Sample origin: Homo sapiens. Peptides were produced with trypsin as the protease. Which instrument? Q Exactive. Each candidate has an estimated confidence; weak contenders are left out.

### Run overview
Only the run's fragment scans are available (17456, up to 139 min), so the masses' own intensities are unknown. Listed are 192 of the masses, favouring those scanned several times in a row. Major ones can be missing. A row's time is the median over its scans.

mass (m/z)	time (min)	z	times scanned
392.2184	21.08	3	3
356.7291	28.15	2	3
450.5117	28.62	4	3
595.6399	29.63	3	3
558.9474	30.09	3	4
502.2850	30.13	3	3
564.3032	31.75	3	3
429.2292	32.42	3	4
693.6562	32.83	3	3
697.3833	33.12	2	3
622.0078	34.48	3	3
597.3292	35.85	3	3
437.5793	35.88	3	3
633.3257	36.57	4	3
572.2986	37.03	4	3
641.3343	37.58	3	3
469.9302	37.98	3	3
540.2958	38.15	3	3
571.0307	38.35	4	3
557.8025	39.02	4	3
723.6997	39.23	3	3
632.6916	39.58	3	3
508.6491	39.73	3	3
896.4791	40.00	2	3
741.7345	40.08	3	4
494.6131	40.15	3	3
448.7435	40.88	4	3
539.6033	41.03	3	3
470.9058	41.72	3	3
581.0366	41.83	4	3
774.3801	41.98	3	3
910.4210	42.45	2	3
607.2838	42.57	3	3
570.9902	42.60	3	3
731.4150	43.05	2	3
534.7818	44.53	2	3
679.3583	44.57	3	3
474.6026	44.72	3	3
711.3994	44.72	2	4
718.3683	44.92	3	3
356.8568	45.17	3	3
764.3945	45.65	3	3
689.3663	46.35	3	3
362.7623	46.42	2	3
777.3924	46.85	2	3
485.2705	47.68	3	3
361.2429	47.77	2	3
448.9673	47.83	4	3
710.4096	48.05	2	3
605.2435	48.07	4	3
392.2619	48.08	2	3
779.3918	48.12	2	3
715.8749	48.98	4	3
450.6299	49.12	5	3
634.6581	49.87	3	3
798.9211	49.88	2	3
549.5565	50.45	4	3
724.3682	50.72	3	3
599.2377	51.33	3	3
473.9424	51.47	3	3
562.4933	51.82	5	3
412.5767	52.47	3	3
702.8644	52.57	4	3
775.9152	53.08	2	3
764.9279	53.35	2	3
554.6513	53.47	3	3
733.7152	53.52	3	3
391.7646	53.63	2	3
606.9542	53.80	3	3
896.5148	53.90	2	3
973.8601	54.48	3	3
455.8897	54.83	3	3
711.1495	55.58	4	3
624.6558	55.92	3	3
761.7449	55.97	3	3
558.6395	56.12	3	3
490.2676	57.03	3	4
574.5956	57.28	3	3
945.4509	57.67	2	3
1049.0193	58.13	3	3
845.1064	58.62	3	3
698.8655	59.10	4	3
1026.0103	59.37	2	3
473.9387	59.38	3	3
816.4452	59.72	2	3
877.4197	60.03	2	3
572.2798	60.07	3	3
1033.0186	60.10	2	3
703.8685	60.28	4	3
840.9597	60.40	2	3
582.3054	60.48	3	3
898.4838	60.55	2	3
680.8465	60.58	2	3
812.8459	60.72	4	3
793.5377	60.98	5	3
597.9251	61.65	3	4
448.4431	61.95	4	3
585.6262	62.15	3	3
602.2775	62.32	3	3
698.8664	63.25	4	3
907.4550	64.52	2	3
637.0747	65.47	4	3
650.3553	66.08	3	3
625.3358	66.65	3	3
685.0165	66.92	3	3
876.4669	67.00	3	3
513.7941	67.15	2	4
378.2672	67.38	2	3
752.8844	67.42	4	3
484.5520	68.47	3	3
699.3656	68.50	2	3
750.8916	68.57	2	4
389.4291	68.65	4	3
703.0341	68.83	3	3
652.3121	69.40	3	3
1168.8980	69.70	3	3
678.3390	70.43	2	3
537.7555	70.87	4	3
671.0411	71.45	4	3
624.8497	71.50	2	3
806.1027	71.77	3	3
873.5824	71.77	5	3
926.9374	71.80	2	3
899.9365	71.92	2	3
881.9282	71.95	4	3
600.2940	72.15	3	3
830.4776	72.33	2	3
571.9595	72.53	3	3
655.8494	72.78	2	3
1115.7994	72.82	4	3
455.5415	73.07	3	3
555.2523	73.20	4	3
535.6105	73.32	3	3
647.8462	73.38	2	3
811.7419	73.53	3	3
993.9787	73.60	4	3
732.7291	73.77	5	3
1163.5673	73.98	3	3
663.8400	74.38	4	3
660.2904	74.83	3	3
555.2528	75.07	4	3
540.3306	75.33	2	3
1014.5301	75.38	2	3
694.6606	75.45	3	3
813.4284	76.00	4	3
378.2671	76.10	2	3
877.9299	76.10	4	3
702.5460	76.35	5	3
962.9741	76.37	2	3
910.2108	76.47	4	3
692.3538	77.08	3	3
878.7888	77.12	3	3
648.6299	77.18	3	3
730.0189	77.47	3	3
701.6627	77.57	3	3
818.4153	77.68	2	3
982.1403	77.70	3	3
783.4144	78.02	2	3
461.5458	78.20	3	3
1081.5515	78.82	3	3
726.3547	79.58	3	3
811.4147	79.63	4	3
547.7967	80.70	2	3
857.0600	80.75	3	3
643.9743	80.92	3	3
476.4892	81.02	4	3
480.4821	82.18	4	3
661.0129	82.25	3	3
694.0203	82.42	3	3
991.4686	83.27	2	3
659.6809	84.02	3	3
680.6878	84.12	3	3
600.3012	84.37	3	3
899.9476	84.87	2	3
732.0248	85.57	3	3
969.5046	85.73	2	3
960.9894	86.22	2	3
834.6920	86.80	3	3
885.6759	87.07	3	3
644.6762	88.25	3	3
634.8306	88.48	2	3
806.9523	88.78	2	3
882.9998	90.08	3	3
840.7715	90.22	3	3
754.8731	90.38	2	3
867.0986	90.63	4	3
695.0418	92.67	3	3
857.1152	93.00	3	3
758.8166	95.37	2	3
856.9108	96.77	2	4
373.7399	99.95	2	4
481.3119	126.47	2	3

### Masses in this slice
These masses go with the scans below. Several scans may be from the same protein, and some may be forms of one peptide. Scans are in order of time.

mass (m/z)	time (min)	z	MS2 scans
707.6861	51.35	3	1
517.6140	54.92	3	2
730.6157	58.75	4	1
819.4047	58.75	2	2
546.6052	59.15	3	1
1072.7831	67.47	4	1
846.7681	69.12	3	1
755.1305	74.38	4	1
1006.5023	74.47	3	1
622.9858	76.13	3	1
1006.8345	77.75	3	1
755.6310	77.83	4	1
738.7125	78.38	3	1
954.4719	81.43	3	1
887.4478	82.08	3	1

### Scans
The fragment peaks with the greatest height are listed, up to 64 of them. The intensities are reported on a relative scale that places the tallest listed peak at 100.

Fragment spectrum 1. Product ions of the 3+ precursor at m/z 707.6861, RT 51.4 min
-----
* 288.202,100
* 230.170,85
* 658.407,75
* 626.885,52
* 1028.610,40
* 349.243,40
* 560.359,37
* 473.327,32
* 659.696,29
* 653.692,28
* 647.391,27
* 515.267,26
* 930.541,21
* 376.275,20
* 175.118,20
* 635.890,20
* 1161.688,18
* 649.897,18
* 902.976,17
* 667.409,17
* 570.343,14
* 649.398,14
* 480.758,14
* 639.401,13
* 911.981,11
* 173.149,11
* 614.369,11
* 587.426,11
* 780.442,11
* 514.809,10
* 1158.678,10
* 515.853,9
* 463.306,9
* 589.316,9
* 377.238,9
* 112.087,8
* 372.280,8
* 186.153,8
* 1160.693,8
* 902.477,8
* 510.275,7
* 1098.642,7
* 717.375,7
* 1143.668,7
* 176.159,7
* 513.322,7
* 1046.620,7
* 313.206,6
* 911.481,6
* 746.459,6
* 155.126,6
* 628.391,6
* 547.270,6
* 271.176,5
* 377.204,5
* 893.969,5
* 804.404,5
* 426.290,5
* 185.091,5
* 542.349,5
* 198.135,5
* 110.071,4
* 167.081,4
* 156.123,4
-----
Fragment annotation:
112.09  immonium R-NH3
230.17  tag ion
349.24  a1
376.28  y1
377.24  b1
463.31  y2
542.35  y3-H2O
547.27  b7-H3PO4++
560.36  y3
589.32  b3-CH4SO
647.39  y4
717.38  b4-CH4SO
746.46  y5
804.40  b5-CH4SO
930.54  y7
Peptide call: (+229.16)-FM(+15.99)EQSRS(+79.97)PSVSPSK(+229.16)
ID confidence: more likely than not, 70%
Alternatives: (+229.16)-FM(+15.99)EQS(+79.97)RSPSVSPSK(+229.16) (less likely, 25%)
Positional isomers that this scan does not fully resolve.
Source protein: Syndetin (VPS50, Q96JG6)

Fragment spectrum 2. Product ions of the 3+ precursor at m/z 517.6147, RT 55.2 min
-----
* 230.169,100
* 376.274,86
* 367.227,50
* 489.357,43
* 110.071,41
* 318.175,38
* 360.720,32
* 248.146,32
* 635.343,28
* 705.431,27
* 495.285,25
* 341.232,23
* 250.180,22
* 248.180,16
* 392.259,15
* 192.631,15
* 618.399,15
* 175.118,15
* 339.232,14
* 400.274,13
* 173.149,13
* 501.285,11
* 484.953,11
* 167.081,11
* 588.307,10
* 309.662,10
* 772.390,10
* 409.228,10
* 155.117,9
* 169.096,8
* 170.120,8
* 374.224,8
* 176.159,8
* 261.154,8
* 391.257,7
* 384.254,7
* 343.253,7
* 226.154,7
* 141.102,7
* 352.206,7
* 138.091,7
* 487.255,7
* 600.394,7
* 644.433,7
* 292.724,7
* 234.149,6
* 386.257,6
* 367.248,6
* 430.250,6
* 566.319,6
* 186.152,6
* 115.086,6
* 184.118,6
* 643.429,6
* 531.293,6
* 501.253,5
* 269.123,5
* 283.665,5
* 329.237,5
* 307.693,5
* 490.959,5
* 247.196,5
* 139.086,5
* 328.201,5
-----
Fragment annotation:
110.07  immonium H
184.12  b1++
230.17  tag ion
248.15  b2++
283.67  b3++
318.18  b4-H3PO4++
339.23  a1
367.23  b1
376.27  y1
484.95  precursor-H3PO4+++
489.36  y2
495.29  b2
566.32  b3
600.39  y3-H2O
618.40  y3
635.34  b4-H3PO4
705.43  y4
Peptide call: (+229.16)-HQAS(+79.97)ISELK(+229.16)
ID confidence: almost certain, 99%
Alternatives: -
Source protein: Band 4.1-like protein 2 (EPB41L2, O43491)

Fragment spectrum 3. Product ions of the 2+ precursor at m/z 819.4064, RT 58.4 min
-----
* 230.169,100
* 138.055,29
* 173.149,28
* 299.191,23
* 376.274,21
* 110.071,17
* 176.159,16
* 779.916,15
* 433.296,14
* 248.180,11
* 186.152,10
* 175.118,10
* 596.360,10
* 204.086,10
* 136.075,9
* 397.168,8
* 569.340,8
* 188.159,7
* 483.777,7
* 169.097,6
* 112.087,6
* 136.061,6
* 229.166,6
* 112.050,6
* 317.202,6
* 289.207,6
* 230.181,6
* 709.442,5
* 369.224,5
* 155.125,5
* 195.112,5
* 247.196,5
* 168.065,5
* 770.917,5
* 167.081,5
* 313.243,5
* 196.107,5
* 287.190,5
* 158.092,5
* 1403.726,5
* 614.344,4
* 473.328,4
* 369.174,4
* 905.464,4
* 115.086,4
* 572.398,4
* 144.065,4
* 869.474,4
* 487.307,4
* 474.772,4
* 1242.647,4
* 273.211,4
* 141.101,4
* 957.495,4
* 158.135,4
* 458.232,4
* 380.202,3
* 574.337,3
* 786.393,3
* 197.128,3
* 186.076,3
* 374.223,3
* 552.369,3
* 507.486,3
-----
Fragment annotation:
136.08  immonium Y
230.17  tag ion
369.17  a1
376.27  y1
397.17  b1
433.30  y2
596.36  y3
709.44  y4
869.47  y5
Peptide call: (+229.16)-S(+79.97)PSTSC(+57.02)LYGK(+229.16)
ID confidence: more likely than not, 75%
Alternatives: (+229.16)-SPSTS(+79.97)C(+57.02)LYGK(+229.16) (less likely, 5%)
Positional isomers that this scan does not fully resolve.
Source protein: PH domain leucine-rich repeat-containing protein phosphatase 2 (PHLPP2, Q6ZVD8), if the peptide is right

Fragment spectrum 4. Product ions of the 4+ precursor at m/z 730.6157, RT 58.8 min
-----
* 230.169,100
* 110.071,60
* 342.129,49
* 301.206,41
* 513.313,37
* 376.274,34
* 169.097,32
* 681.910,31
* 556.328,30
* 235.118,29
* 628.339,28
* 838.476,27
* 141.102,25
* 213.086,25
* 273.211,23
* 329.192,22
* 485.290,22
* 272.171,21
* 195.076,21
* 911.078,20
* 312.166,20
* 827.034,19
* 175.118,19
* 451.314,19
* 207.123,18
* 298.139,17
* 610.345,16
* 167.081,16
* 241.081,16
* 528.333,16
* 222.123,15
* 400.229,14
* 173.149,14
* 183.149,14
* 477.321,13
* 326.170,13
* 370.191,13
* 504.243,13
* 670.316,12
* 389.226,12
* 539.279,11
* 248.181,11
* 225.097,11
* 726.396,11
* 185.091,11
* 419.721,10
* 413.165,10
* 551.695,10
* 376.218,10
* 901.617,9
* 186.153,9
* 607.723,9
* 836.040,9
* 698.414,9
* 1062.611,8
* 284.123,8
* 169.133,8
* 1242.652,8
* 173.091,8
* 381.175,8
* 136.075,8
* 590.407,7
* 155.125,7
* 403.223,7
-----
Fragment annotation:
110.07  immonium H
175.12  y1
230.17  tag ion
273.21  a1
301.21  b1
312.17  y3-NH3
326.17  int(PLD)
329.19  y3
400.23  y4
485.29  b3
513.31  y5
528.33  a4
556.33  b4
628.34  y6
726.40  b6-H3PO4
838.48  y8
Peptide call: (+229.16)-APSATS(+79.97)PSGQLPHHSSTQPLDLAPGR as its M+1 isotope
ID confidence: about even, 60%
Alternatives: (+229.16)-APSAT(+79.97)SPSGQLPHHSSTQPLDLAPGR as its M+1 isotope (less likely, 10%); (+229.16)-APSATSPSGQLPHHS(+79.97)STQPLDLAPGR as its M+1 isotope (less likely, 5%); (+229.16)-APSATSPSGQLPHHSS(+79.97)TQPLDLAPGR as its M+1 isotope (less likely, 5%)
Positional isomers that this scan does not fully resolve.
Source protein: Ataxin-1-like (ATXN1L, P0C7T5), if the peptide is right

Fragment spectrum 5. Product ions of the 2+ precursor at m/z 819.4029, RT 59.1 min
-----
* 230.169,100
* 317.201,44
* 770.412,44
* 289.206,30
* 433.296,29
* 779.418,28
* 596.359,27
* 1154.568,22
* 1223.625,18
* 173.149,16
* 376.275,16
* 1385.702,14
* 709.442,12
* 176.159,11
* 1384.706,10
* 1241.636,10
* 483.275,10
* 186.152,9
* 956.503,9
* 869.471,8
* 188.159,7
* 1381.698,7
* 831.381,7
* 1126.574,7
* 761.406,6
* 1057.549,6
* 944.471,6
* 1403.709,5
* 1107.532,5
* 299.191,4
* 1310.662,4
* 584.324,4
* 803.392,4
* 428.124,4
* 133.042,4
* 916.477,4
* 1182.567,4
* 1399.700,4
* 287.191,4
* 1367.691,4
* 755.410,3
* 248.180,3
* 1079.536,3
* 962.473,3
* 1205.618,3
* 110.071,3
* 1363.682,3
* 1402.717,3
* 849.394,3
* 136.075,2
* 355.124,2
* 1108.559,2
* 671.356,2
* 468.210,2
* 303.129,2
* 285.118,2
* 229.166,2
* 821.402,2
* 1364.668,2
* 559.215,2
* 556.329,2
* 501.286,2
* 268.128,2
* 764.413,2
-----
Fragment annotation:
133.04  immonium C(cam)
136.08  immonium Y
230.17  tag ion
289.21  a1
317.20  b1
376.28  y1
433.30  y2
483.28  b3-H3PO4
584.32  b4-H3PO4
596.36  y3
671.36  b5-H3PO4
709.44  y4
770.41  precursor-H3PO4++
831.38  b6-H3PO4
869.47  y5
944.47  b7-H3PO4
956.50  y6
1057.55  y7
1107.53  b8-H3PO4
1126.57  y8-H3PO4
1223.63  y9-H3PO4
Peptide call: (+229.16)-SPS(+79.97)TSC(+57.02)LYGK(+229.16)
ID confidence: about even, 55%
Alternatives: (+229.16)-SPST(+79.97)SC(+57.02)LYGK(+229.16) (less likely, 35%); (+229.16)-S(+79.97)PSTSC(+57.02)LYGK(+229.16) (less likely, 10%)
Positional isomers that this scan does not fully resolve.
Source protein: PH domain leucine-rich repeat-containing protein phosphatase 2 (PHLPP2, Q6ZVD8)

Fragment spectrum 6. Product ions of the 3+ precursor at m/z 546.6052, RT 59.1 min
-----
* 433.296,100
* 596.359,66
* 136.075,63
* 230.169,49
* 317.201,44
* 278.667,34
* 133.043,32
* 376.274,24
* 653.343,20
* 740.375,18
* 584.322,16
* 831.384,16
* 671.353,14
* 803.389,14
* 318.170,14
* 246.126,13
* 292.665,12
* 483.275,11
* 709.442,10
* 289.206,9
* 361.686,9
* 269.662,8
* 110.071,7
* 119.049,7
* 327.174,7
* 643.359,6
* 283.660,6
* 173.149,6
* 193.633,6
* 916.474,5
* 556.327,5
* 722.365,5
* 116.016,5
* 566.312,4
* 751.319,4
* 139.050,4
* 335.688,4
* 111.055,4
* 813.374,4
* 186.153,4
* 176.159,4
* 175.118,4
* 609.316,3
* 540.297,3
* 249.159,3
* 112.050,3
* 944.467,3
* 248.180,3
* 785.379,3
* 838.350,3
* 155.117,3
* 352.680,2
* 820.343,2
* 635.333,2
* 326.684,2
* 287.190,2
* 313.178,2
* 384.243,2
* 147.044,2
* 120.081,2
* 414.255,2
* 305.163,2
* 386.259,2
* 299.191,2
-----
Fragment annotation:
133.04  immonium C(cam)
136.08  immonium Y
230.17  tag ion
289.21  a1
317.20  b1
376.27  y1
386.26  a2
414.26  b2
433.30  y2
483.28  b3-H3PO4
584.32  b4-H3PO4
596.36  y3
671.35  b5-H3PO4
709.44  y4
751.32  b5-H2O
831.38  b6-H3PO4
944.47  b7-H3PO4
Peptide call: (+229.16)-SPS(+79.97)TSC(+57.02)LYGK(+229.16)
ID confidence: highly likely, 85%
Alternatives: (+229.16)-SPST(+79.97)SC(+57.02)LYGK(+229.16) (less likely, 10%)
Positional isomers that this scan does not fully resolve.
Source protein: PH domain leucine-rich repeat-containing protein phosphatase 2 (PHLPP2, Q6ZVD8)

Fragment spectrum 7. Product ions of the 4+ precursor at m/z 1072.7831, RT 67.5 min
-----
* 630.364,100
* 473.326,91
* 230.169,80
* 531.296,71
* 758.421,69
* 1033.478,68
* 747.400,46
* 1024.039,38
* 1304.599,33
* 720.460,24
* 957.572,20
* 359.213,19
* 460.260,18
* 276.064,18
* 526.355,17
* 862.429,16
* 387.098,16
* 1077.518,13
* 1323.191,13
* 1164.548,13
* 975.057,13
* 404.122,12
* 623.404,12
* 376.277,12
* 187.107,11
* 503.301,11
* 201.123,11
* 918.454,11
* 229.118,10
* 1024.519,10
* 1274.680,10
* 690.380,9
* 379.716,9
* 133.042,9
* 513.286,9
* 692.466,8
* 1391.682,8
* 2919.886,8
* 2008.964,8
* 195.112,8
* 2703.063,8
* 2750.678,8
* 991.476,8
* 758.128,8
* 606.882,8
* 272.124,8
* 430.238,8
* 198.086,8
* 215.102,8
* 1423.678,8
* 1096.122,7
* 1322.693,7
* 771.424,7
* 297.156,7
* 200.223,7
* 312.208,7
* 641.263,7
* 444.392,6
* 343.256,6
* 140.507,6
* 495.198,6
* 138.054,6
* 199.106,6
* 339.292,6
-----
Fragment annotation: none
Peptide call: unassigned

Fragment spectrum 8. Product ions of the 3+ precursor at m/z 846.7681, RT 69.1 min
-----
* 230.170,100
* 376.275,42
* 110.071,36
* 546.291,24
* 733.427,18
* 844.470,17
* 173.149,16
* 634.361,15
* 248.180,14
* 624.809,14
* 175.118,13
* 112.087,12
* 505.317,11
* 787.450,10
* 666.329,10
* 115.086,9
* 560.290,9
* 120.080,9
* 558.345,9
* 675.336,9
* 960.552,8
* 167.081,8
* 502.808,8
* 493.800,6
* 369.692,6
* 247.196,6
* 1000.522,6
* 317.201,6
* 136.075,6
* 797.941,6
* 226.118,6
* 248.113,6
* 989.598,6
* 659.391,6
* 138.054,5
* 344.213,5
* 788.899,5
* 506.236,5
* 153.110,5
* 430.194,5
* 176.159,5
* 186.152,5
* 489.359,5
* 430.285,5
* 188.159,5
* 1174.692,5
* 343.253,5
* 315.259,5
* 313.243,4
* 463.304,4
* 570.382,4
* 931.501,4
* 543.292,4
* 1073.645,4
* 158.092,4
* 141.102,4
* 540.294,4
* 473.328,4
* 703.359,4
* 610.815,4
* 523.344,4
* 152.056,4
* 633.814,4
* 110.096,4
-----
Fragment annotation:
110.07  immonium H
230.17  tag ion
317.20  b1
376.28  y1
430.29  b2
505.32  y2
558.35  b3
633.81  b10-H3PO4++
634.36  y3
659.39  b4
733.43  y4
787.45  b5
844.47  b6
931.50  b7
960.55  y6
1000.52  b8-H3PO4
1073.65  y7
1174.69  y8
Peptide call: (+229.16)-SLQTQGSS(+79.97)HETLNIVEEK(+229.16)
ID confidence: highly likely, 90%
Alternatives: (+229.16)-SLQTQGS(+79.97)SHETLNIVEEK(+229.16) (less likely, 5%)
Positional isomers that this scan does not fully resolve.
Source protein: Band 4.1-like protein 2 (EPB41L2, O43491)

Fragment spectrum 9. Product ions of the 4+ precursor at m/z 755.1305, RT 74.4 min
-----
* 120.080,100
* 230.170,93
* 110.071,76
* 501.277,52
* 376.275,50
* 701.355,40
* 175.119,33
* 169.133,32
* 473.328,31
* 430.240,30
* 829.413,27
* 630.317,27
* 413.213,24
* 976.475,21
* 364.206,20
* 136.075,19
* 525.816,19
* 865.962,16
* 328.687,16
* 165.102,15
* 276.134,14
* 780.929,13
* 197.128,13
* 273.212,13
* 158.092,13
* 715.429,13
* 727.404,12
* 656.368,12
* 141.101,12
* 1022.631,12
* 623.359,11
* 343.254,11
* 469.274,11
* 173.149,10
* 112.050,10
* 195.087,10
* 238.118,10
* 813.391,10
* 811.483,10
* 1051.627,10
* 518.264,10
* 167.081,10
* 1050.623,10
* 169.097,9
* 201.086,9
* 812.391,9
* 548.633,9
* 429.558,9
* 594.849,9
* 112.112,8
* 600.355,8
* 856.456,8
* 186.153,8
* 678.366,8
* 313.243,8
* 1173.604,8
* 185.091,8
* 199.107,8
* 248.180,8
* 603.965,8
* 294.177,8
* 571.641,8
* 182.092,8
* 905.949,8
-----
Fragment annotation:
110.07  immonium H
120.08  immonium F
141.10  int(AP-CO)
158.09  y1-NH3
167.08  int(SP-H2O)
169.10  int(AP)
169.13  int(PV-CO)
175.12  y1
185.09  int(SP)
195.09  int(HG)
197.13  int(PV)
201.09  int(AE)
230.17  tag ion
276.13  int(FQ)
294.18  b3++
328.69  b4-H3PO4++
364.21  b5-H3PO4++
413.21  y4-NH3
430.24  y4
469.27  b7-H3PO4++
501.28  y5
518.26  b7++
525.82  b8-H3PO4++
630.32  y6
656.37  b4-H3PO4
701.36  y7
727.40  b5-H3PO4
812.39  y8-NH3
829.41  y8
976.48  y9
1050.62  b8-H3PO4
1051.63  b8-H3PO4 isotope
Peptide call: (+229.16)-RSNS(+79.97)APLIHGLSDTSPVFQAEAPSAR
ID confidence: highly likely, 85%
Alternatives: (+229.16)-RS(+79.97)NSAPLIHGLSDTSPVFQAEAPSAR (less likely, 5%)
Positional isomers that this scan does not fully resolve.
Source protein: PPP2R1A-PPP2R2A-interacting phosphatase regulator 1 (PABIR1, Q96E09)

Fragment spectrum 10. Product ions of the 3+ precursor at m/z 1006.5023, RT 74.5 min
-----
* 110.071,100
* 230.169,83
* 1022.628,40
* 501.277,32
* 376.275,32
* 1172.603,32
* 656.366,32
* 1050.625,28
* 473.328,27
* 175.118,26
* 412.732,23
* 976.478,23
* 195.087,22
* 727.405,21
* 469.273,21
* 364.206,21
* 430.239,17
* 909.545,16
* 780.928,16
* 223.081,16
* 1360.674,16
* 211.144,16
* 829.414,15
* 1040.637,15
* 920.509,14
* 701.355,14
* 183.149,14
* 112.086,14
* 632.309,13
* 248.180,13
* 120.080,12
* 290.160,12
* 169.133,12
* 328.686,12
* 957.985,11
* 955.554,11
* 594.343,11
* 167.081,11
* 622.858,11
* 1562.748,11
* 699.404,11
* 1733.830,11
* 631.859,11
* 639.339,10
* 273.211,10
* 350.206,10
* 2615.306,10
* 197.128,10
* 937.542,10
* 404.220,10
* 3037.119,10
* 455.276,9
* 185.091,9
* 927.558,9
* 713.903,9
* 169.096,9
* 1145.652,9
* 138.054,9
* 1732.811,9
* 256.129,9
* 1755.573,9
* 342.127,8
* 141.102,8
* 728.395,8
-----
The same neutral mass as scan 9, at another charge and at about the same time. The peaks in common include that scan's y1, y4, y5, y7, y8 and y9.
Fragment annotation:
110.07  immonium H
112.09  immonium R-NH3
120.08  immonium F
141.10  int(AP-CO)
167.08  int(SP-H2O)
169.10  int(AP)
169.13  int(PV-CO)
175.12  y1
183.15  int(PL-CO)
185.09  int(SP)
195.09  int(HG)
197.13  int(PV)
211.14  int(PL)
230.17  tag ion
256.13  int(APS)
328.69  b4-H3PO4++
364.21  b5-H3PO4++
412.73  b6-H3PO4++
430.24  y4
469.27  b7-H3PO4++
501.28  y5
594.34  b9-H3PO4++
622.86  b10-H3PO4++
656.37  b4-H3PO4
701.36  y7
727.41  b5-H3PO4
829.41  y8
937.54  b7-H3PO4
976.48  y9
1050.63  b8-H3PO4
1172.60  y11
1360.67  y13
1562.75  y15
Peptide call: (+229.16)-RSNS(+79.97)APLIHGLSDTSPVFQAEAPSAR
ID confidence: more likely than not, 65%
Alternatives: (+229.16)-RS(+79.97)NSAPLIHGLSDTSPVFQAEAPSAR (less likely, 35%)
Positional isomers that this scan does not fully resolve.
Source protein: PPP2R1A-PPP2R2A-interacting phosphatase regulator 1 (PABIR1, Q96E09)

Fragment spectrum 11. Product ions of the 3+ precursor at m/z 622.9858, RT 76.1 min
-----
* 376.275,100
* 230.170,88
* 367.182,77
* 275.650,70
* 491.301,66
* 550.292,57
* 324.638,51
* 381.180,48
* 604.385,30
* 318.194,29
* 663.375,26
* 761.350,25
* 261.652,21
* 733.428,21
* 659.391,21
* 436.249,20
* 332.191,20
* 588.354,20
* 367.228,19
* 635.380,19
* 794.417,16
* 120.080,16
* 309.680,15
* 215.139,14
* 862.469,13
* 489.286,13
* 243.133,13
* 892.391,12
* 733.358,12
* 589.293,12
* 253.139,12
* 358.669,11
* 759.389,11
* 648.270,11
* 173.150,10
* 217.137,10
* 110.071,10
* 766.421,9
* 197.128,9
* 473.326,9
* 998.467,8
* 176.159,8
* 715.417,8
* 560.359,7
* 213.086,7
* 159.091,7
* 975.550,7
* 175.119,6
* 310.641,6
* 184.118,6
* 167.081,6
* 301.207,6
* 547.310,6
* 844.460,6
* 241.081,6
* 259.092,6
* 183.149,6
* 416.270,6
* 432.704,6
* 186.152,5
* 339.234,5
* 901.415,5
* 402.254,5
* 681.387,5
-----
Fragment annotation:
110.07  immonium H
184.12  b1++
215.14  int(LE-CO)
230.17  tag ion
241.08  int(EE-H2O)
243.13  int(LE)
259.09  int(EE)
275.65  b3-H3PO4++
324.64  b3++
332.19  b4-H3PO4++
339.23  a1
367.23  b1
376.28  y1
381.18  b4++
436.25  b2-H3PO4
491.30  y2
550.29  b3-H3PO4
604.39  y3
648.27  b3
663.38  b4-H3PO4
715.42  y4-H2O
733.36  a4
733.43  y4
761.35  b4
794.42  b5-H3PO4
844.46  y5-H2O
862.47  y5
892.39  b5
975.55  y6
Peptide call: (+229.16)-HS(+79.97)NLMLEELDK(+229.16)
ID confidence: almost certain, 99%
Alternatives: -
Source protein: Band 4.1-like protein 2 (EPB41L2, O43491)

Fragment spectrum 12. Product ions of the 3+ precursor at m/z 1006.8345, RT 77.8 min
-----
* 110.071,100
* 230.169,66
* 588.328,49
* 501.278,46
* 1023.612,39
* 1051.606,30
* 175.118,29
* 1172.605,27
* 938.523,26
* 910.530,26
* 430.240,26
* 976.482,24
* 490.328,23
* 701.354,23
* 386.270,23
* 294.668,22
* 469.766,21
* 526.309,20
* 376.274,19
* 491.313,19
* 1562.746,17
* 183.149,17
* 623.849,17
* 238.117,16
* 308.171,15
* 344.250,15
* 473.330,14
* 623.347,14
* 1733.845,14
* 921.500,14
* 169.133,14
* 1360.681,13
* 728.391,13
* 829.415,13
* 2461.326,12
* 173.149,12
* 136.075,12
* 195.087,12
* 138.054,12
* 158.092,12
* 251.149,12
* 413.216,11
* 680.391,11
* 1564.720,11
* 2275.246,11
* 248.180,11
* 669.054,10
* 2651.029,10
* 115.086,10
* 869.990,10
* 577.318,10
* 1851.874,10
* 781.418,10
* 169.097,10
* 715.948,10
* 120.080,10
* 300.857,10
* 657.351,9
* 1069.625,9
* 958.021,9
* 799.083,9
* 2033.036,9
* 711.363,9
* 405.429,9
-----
Relative to scan 9, this peptide measures about 0.99 Da heavier. The peaks in common include scan 9's y1, y4, y5, y7, y8 and y9.
Fragment annotation:
110.07  immonium H
120.08  immonium F
158.09  y1-NH3
169.10  int(AP)
175.12  y1
195.09  int(HG)
230.17  tag ion
251.15  int(IH)
308.17  int(IHG)
386.27  b1
413.22  y4-NH3
430.24  y4
469.77  b7-H3PO4++
501.28  y5
526.31  b8-H3PO4++
623.35  b10-H3PO4++
623.85  b10-H3PO4++ isotope
657.35  b4-H3PO4
701.35  y7
728.39  b5-H3PO4
829.42  y8
938.52  b7-H3PO4
976.48  y9
1051.61  b8-H3PO4
1172.61  y11
1360.68  y13
1562.75  y15
Peptide call: (+229.16)-RS(+79.97)N(+0.98)SAPLIHGLSDTSPVFQAEAPSAR
ID confidence: highly likely, 90%
Alternatives: -
Source protein: PPP2R1A-PPP2R2A-interacting phosphatase regulator 1 (PABIR1, Q96E09)

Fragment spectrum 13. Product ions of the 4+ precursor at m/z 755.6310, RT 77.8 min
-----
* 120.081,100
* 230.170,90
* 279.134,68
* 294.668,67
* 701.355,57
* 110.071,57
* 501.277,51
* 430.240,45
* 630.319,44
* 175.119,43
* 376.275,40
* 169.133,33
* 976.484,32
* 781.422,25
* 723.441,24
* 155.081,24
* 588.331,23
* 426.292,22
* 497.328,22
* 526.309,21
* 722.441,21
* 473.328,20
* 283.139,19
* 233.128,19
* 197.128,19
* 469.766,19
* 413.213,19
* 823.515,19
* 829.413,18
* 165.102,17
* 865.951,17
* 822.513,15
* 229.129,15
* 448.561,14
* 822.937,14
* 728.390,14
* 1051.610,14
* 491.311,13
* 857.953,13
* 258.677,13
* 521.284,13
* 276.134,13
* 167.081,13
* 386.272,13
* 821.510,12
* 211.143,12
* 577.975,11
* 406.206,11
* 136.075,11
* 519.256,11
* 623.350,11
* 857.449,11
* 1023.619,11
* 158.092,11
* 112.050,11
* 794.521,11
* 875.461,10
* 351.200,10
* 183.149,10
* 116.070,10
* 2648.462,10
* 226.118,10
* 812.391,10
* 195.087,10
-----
Fragment annotation:
110.07  immonium H
120.08  immonium F
158.09  y1-NH3
169.13  int(PV-CO)
175.12  y1
183.15  int(PL-CO)
195.09  int(HG)
197.13  int(PV)
211.14  int(PL)
229.13  y2-NH3
230.17  tag ion
276.13  int(FQ)
386.27  b1
406.21  y8-H2O++
413.21  y4-NH3
430.24  y4
448.56  b10+++
469.77  b7-H3PO4++
501.28  y5
526.31  b8-H3PO4++
623.35  b10-H3PO4++
630.32  y6
701.36  y7
728.39  b5-H3PO4
812.39  y8-NH3
829.41  y8
976.48  y9
1051.61  b8-H3PO4
Peptide call: (+229.16)-RS(+79.97)N(+0.98)SAPLIHGLSDTSPVFQAEAPSAR as its M+1 isotope
ID confidence: highly likely, 90%
Alternatives: -
Source protein: PPP2R1A-PPP2R2A-interacting phosphatase regulator 1 (PABIR1, Q96E09)

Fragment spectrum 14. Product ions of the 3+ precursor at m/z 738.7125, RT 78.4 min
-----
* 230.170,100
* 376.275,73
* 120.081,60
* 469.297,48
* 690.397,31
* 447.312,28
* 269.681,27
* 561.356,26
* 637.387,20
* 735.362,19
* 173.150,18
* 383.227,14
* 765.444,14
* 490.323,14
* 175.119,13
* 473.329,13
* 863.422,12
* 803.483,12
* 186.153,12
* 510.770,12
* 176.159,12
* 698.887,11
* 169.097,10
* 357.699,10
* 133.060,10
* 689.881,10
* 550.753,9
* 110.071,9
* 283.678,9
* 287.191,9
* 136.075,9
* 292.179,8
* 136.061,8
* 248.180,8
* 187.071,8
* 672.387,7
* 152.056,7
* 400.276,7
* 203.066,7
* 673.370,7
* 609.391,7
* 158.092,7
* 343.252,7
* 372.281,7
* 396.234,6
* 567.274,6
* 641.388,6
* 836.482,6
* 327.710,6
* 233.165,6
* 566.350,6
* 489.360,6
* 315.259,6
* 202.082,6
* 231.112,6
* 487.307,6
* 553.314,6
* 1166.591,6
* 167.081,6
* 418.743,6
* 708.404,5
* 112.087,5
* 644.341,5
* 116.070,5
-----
Fragment annotation:
120.08  immonium F
169.10  int(PA)
187.07  int(AD)
203.07  int(DS)
230.17  tag ion
287.19  b1
372.28  a2
376.28  y1
400.28  b2
447.31  y2
469.30  b3-H3PO4
561.36  y3
566.35  b4-H3PO4
567.27  b3
637.39  b5-H3PO4
672.39  y4-H2O
673.37  y4-NH3
690.40  y4
735.36  b5
765.44  b6-H3PO4
803.48  y5
836.48  b7-H3PO4
863.42  b6
1166.59  b10-H3PO4
Peptide call: (+229.16)-GLS(+79.97)PAQADSQFLENAK(+229.16)
ID confidence: almost certain, 99%
Alternatives: -
Source protein: Band 4.1-like protein 2 (EPB41L2, O43491)

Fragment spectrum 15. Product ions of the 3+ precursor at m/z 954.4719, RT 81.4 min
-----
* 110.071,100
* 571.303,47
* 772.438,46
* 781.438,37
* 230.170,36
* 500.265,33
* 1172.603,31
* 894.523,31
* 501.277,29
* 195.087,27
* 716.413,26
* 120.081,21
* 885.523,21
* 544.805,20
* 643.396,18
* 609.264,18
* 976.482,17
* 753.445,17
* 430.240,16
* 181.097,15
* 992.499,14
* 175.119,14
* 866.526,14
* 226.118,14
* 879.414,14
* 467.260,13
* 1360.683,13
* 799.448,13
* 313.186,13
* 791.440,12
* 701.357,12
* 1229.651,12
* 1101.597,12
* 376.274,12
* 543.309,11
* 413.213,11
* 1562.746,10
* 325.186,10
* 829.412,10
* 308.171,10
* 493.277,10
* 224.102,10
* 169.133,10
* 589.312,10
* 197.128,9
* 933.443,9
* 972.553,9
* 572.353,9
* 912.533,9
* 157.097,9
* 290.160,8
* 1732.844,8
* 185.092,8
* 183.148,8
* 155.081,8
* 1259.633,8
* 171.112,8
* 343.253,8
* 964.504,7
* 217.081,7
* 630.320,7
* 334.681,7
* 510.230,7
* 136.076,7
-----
Relative to scan 9, this peptide measures about 156.10 Da lighter. Shared peaks include that scan's y1, y4, y5, y6, y7, y8 and y9.
Fragment annotation:
110.07  immonium H
120.08  immonium F
157.10  int(SP-CO)
169.13  int(PV-CO)
171.11  int(GL)
175.12  y1
185.09  int(SP)
195.09  int(HG)
197.13  int(PV)
217.08  int(DT)
230.17  tag ion
308.17  int(IHG)
413.21  y4-NH3
430.24  y4
500.27  b3-H3PO4
501.28  y5
544.81  b9-H3PO4++
571.30  b4-H3PO4
630.32  y6
701.36  y7
781.44  b6-H3PO4
829.41  y8
879.41  b6
894.52  b7-H3PO4
964.50  a7
976.48  y9
992.50  b7
1172.60  y11
1259.63  y12
1360.68  y13
1562.75  y15
1732.84  y17
Peptide call: (+229.16)-SNS(+79.97)APLIHGLSDTSPVFQAEAPSAR
ID confidence: about even, 55%
Alternatives: (+229.16)-S(+79.97)NSAPLIHGLSDTSPVFQAEAPSAR (about even, 45%)
Positional isomers that this scan does not fully resolve.
Source protein: PPP2R1A-PPP2R2A-interacting phosphatase regulator 1 (PABIR1, Q96E09)

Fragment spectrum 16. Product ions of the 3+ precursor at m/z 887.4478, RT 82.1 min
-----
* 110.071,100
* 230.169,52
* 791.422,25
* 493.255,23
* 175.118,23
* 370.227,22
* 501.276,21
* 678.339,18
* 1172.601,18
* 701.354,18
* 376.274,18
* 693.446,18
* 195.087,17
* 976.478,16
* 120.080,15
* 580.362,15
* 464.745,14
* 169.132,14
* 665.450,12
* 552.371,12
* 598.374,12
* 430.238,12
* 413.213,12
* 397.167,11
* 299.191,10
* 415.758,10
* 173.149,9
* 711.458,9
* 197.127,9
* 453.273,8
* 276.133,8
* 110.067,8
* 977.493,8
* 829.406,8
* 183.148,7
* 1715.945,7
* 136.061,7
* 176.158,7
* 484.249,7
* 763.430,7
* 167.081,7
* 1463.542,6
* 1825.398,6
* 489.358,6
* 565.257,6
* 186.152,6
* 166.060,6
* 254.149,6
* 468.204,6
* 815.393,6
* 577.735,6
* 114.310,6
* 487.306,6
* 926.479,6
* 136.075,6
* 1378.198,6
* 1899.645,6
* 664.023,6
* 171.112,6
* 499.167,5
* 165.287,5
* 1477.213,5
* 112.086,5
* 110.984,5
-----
Compared with scan 9, the neutral mass is about 357.17 Da lighter. The peaks in common include that scan's y1, y4, y5, y7, y8 and y9.
Fragment annotation:
110.07  immonium H
112.09  immonium R-NH3
120.08  immonium F
169.13  int(PV-CO)
171.11  int(GL)
175.12  y1
195.09  int(HG)
197.13  int(PV)
230.17  tag ion
276.13  int(FQ)
370.23  b2-H3PO4
397.17  b1
413.21  y4-NH3
415.76  b6-H3PO4++
430.24  y4
464.75  b6++
468.20  b2
484.25  y5-NH3
493.26  b7++
501.28  y5
565.26  b3
580.36  b4-H3PO4
678.34  b4
693.45  b5-H3PO4
701.35  y7
763.43  a5
791.42  b5
829.41  y8
976.48  y9
1172.60  y11
Peptide call: (+229.16)-S(+79.97)APLIHGLSDTSPVFQAEAPSAR
ID confidence: almost certain, 99%
Alternatives: -
Source protein: PPP2R1A-PPP2R2A-interacting phosphatase regulator 1 (PABIR1, Q96E09)

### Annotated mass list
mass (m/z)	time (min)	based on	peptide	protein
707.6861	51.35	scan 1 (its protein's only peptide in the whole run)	(+229.16)-FM(+15.99)EQSRS(+79.97)PSVSPSK(+229.16) (site uncertain)	VPS50 (rests on one peptide)
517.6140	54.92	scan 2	(+229.16)-HQAS(+79.97)ISELK(+229.16)	EPB41L2
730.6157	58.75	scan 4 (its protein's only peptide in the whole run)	(+229.16)-APSATS(+79.97)PSGQLPHHSSTQPLDLAPGR as its M+1 isotope (uncertain)	ATXN1L, if the peptide is right (rests on one peptide)
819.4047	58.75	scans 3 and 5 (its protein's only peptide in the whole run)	(+229.16)-S(+79.97)PSTSC(+57.02)LYGK(+229.16) (uncertain)	PHLPP2, if the peptide is right (rests on one peptide)
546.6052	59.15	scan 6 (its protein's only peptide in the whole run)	(+229.16)-SPS(+79.97)TSC(+57.02)LYGK(+229.16) (site uncertain)	PHLPP2 (rests on one peptide)
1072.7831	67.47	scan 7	unknown	-
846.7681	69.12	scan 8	(+229.16)-SLQTQGSS(+79.97)HETLNIVEEK(+229.16) (site uncertain)	EPB41L2
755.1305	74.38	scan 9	(+229.16)-RSNS(+79.97)APLIHGLSDTSPVFQAEAPSAR (site uncertain)	PABIR1
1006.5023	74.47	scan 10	(+229.16)-RSNS(+79.97)APLIHGLSDTSPVFQAEAPSAR (site uncertain)	PABIR1
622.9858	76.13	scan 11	(+229.16)-HS(+79.97)NLMLEELDK(+229.16)	EPB41L2
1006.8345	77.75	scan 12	(+229.16)-RS(+79.97)N(+0.98)SAPLIHGLSDTSPVFQAEAPSAR	PABIR1
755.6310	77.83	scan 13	(+229.16)-RS(+79.97)N(+0.98)SAPLIHGLSDTSPVFQAEAPSAR as its M+1 isotope	PABIR1
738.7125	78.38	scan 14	(+229.16)-GLS(+79.97)PAQADSQFLENAK(+229.16)	EPB41L2
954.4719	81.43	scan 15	(+229.16)-SNS(+79.97)APLIHGLSDTSPVFQAEAPSAR (site uncertain)	PABIR1
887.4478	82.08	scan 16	(+229.16)-S(+79.97)APLIHGLSDTSPVFQAEAPSAR	PABIR1

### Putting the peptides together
- Scans 2, 8, 11 and 14: 4 peptides of Band 4.1-like protein 2 (EPB41L2, O43491). These scans cover residues 384-399, 626-636, 644-652 and 676-693 of its 1005 residues.
- Scans 9, 10, 12, 13, 15 and 16: 3 peptides of PPP2R1A-PPP2R2A-interacting phosphatase regulator 1 (PABIR1, Q96E09). These scans cover residues 34-59 of its 287 residues.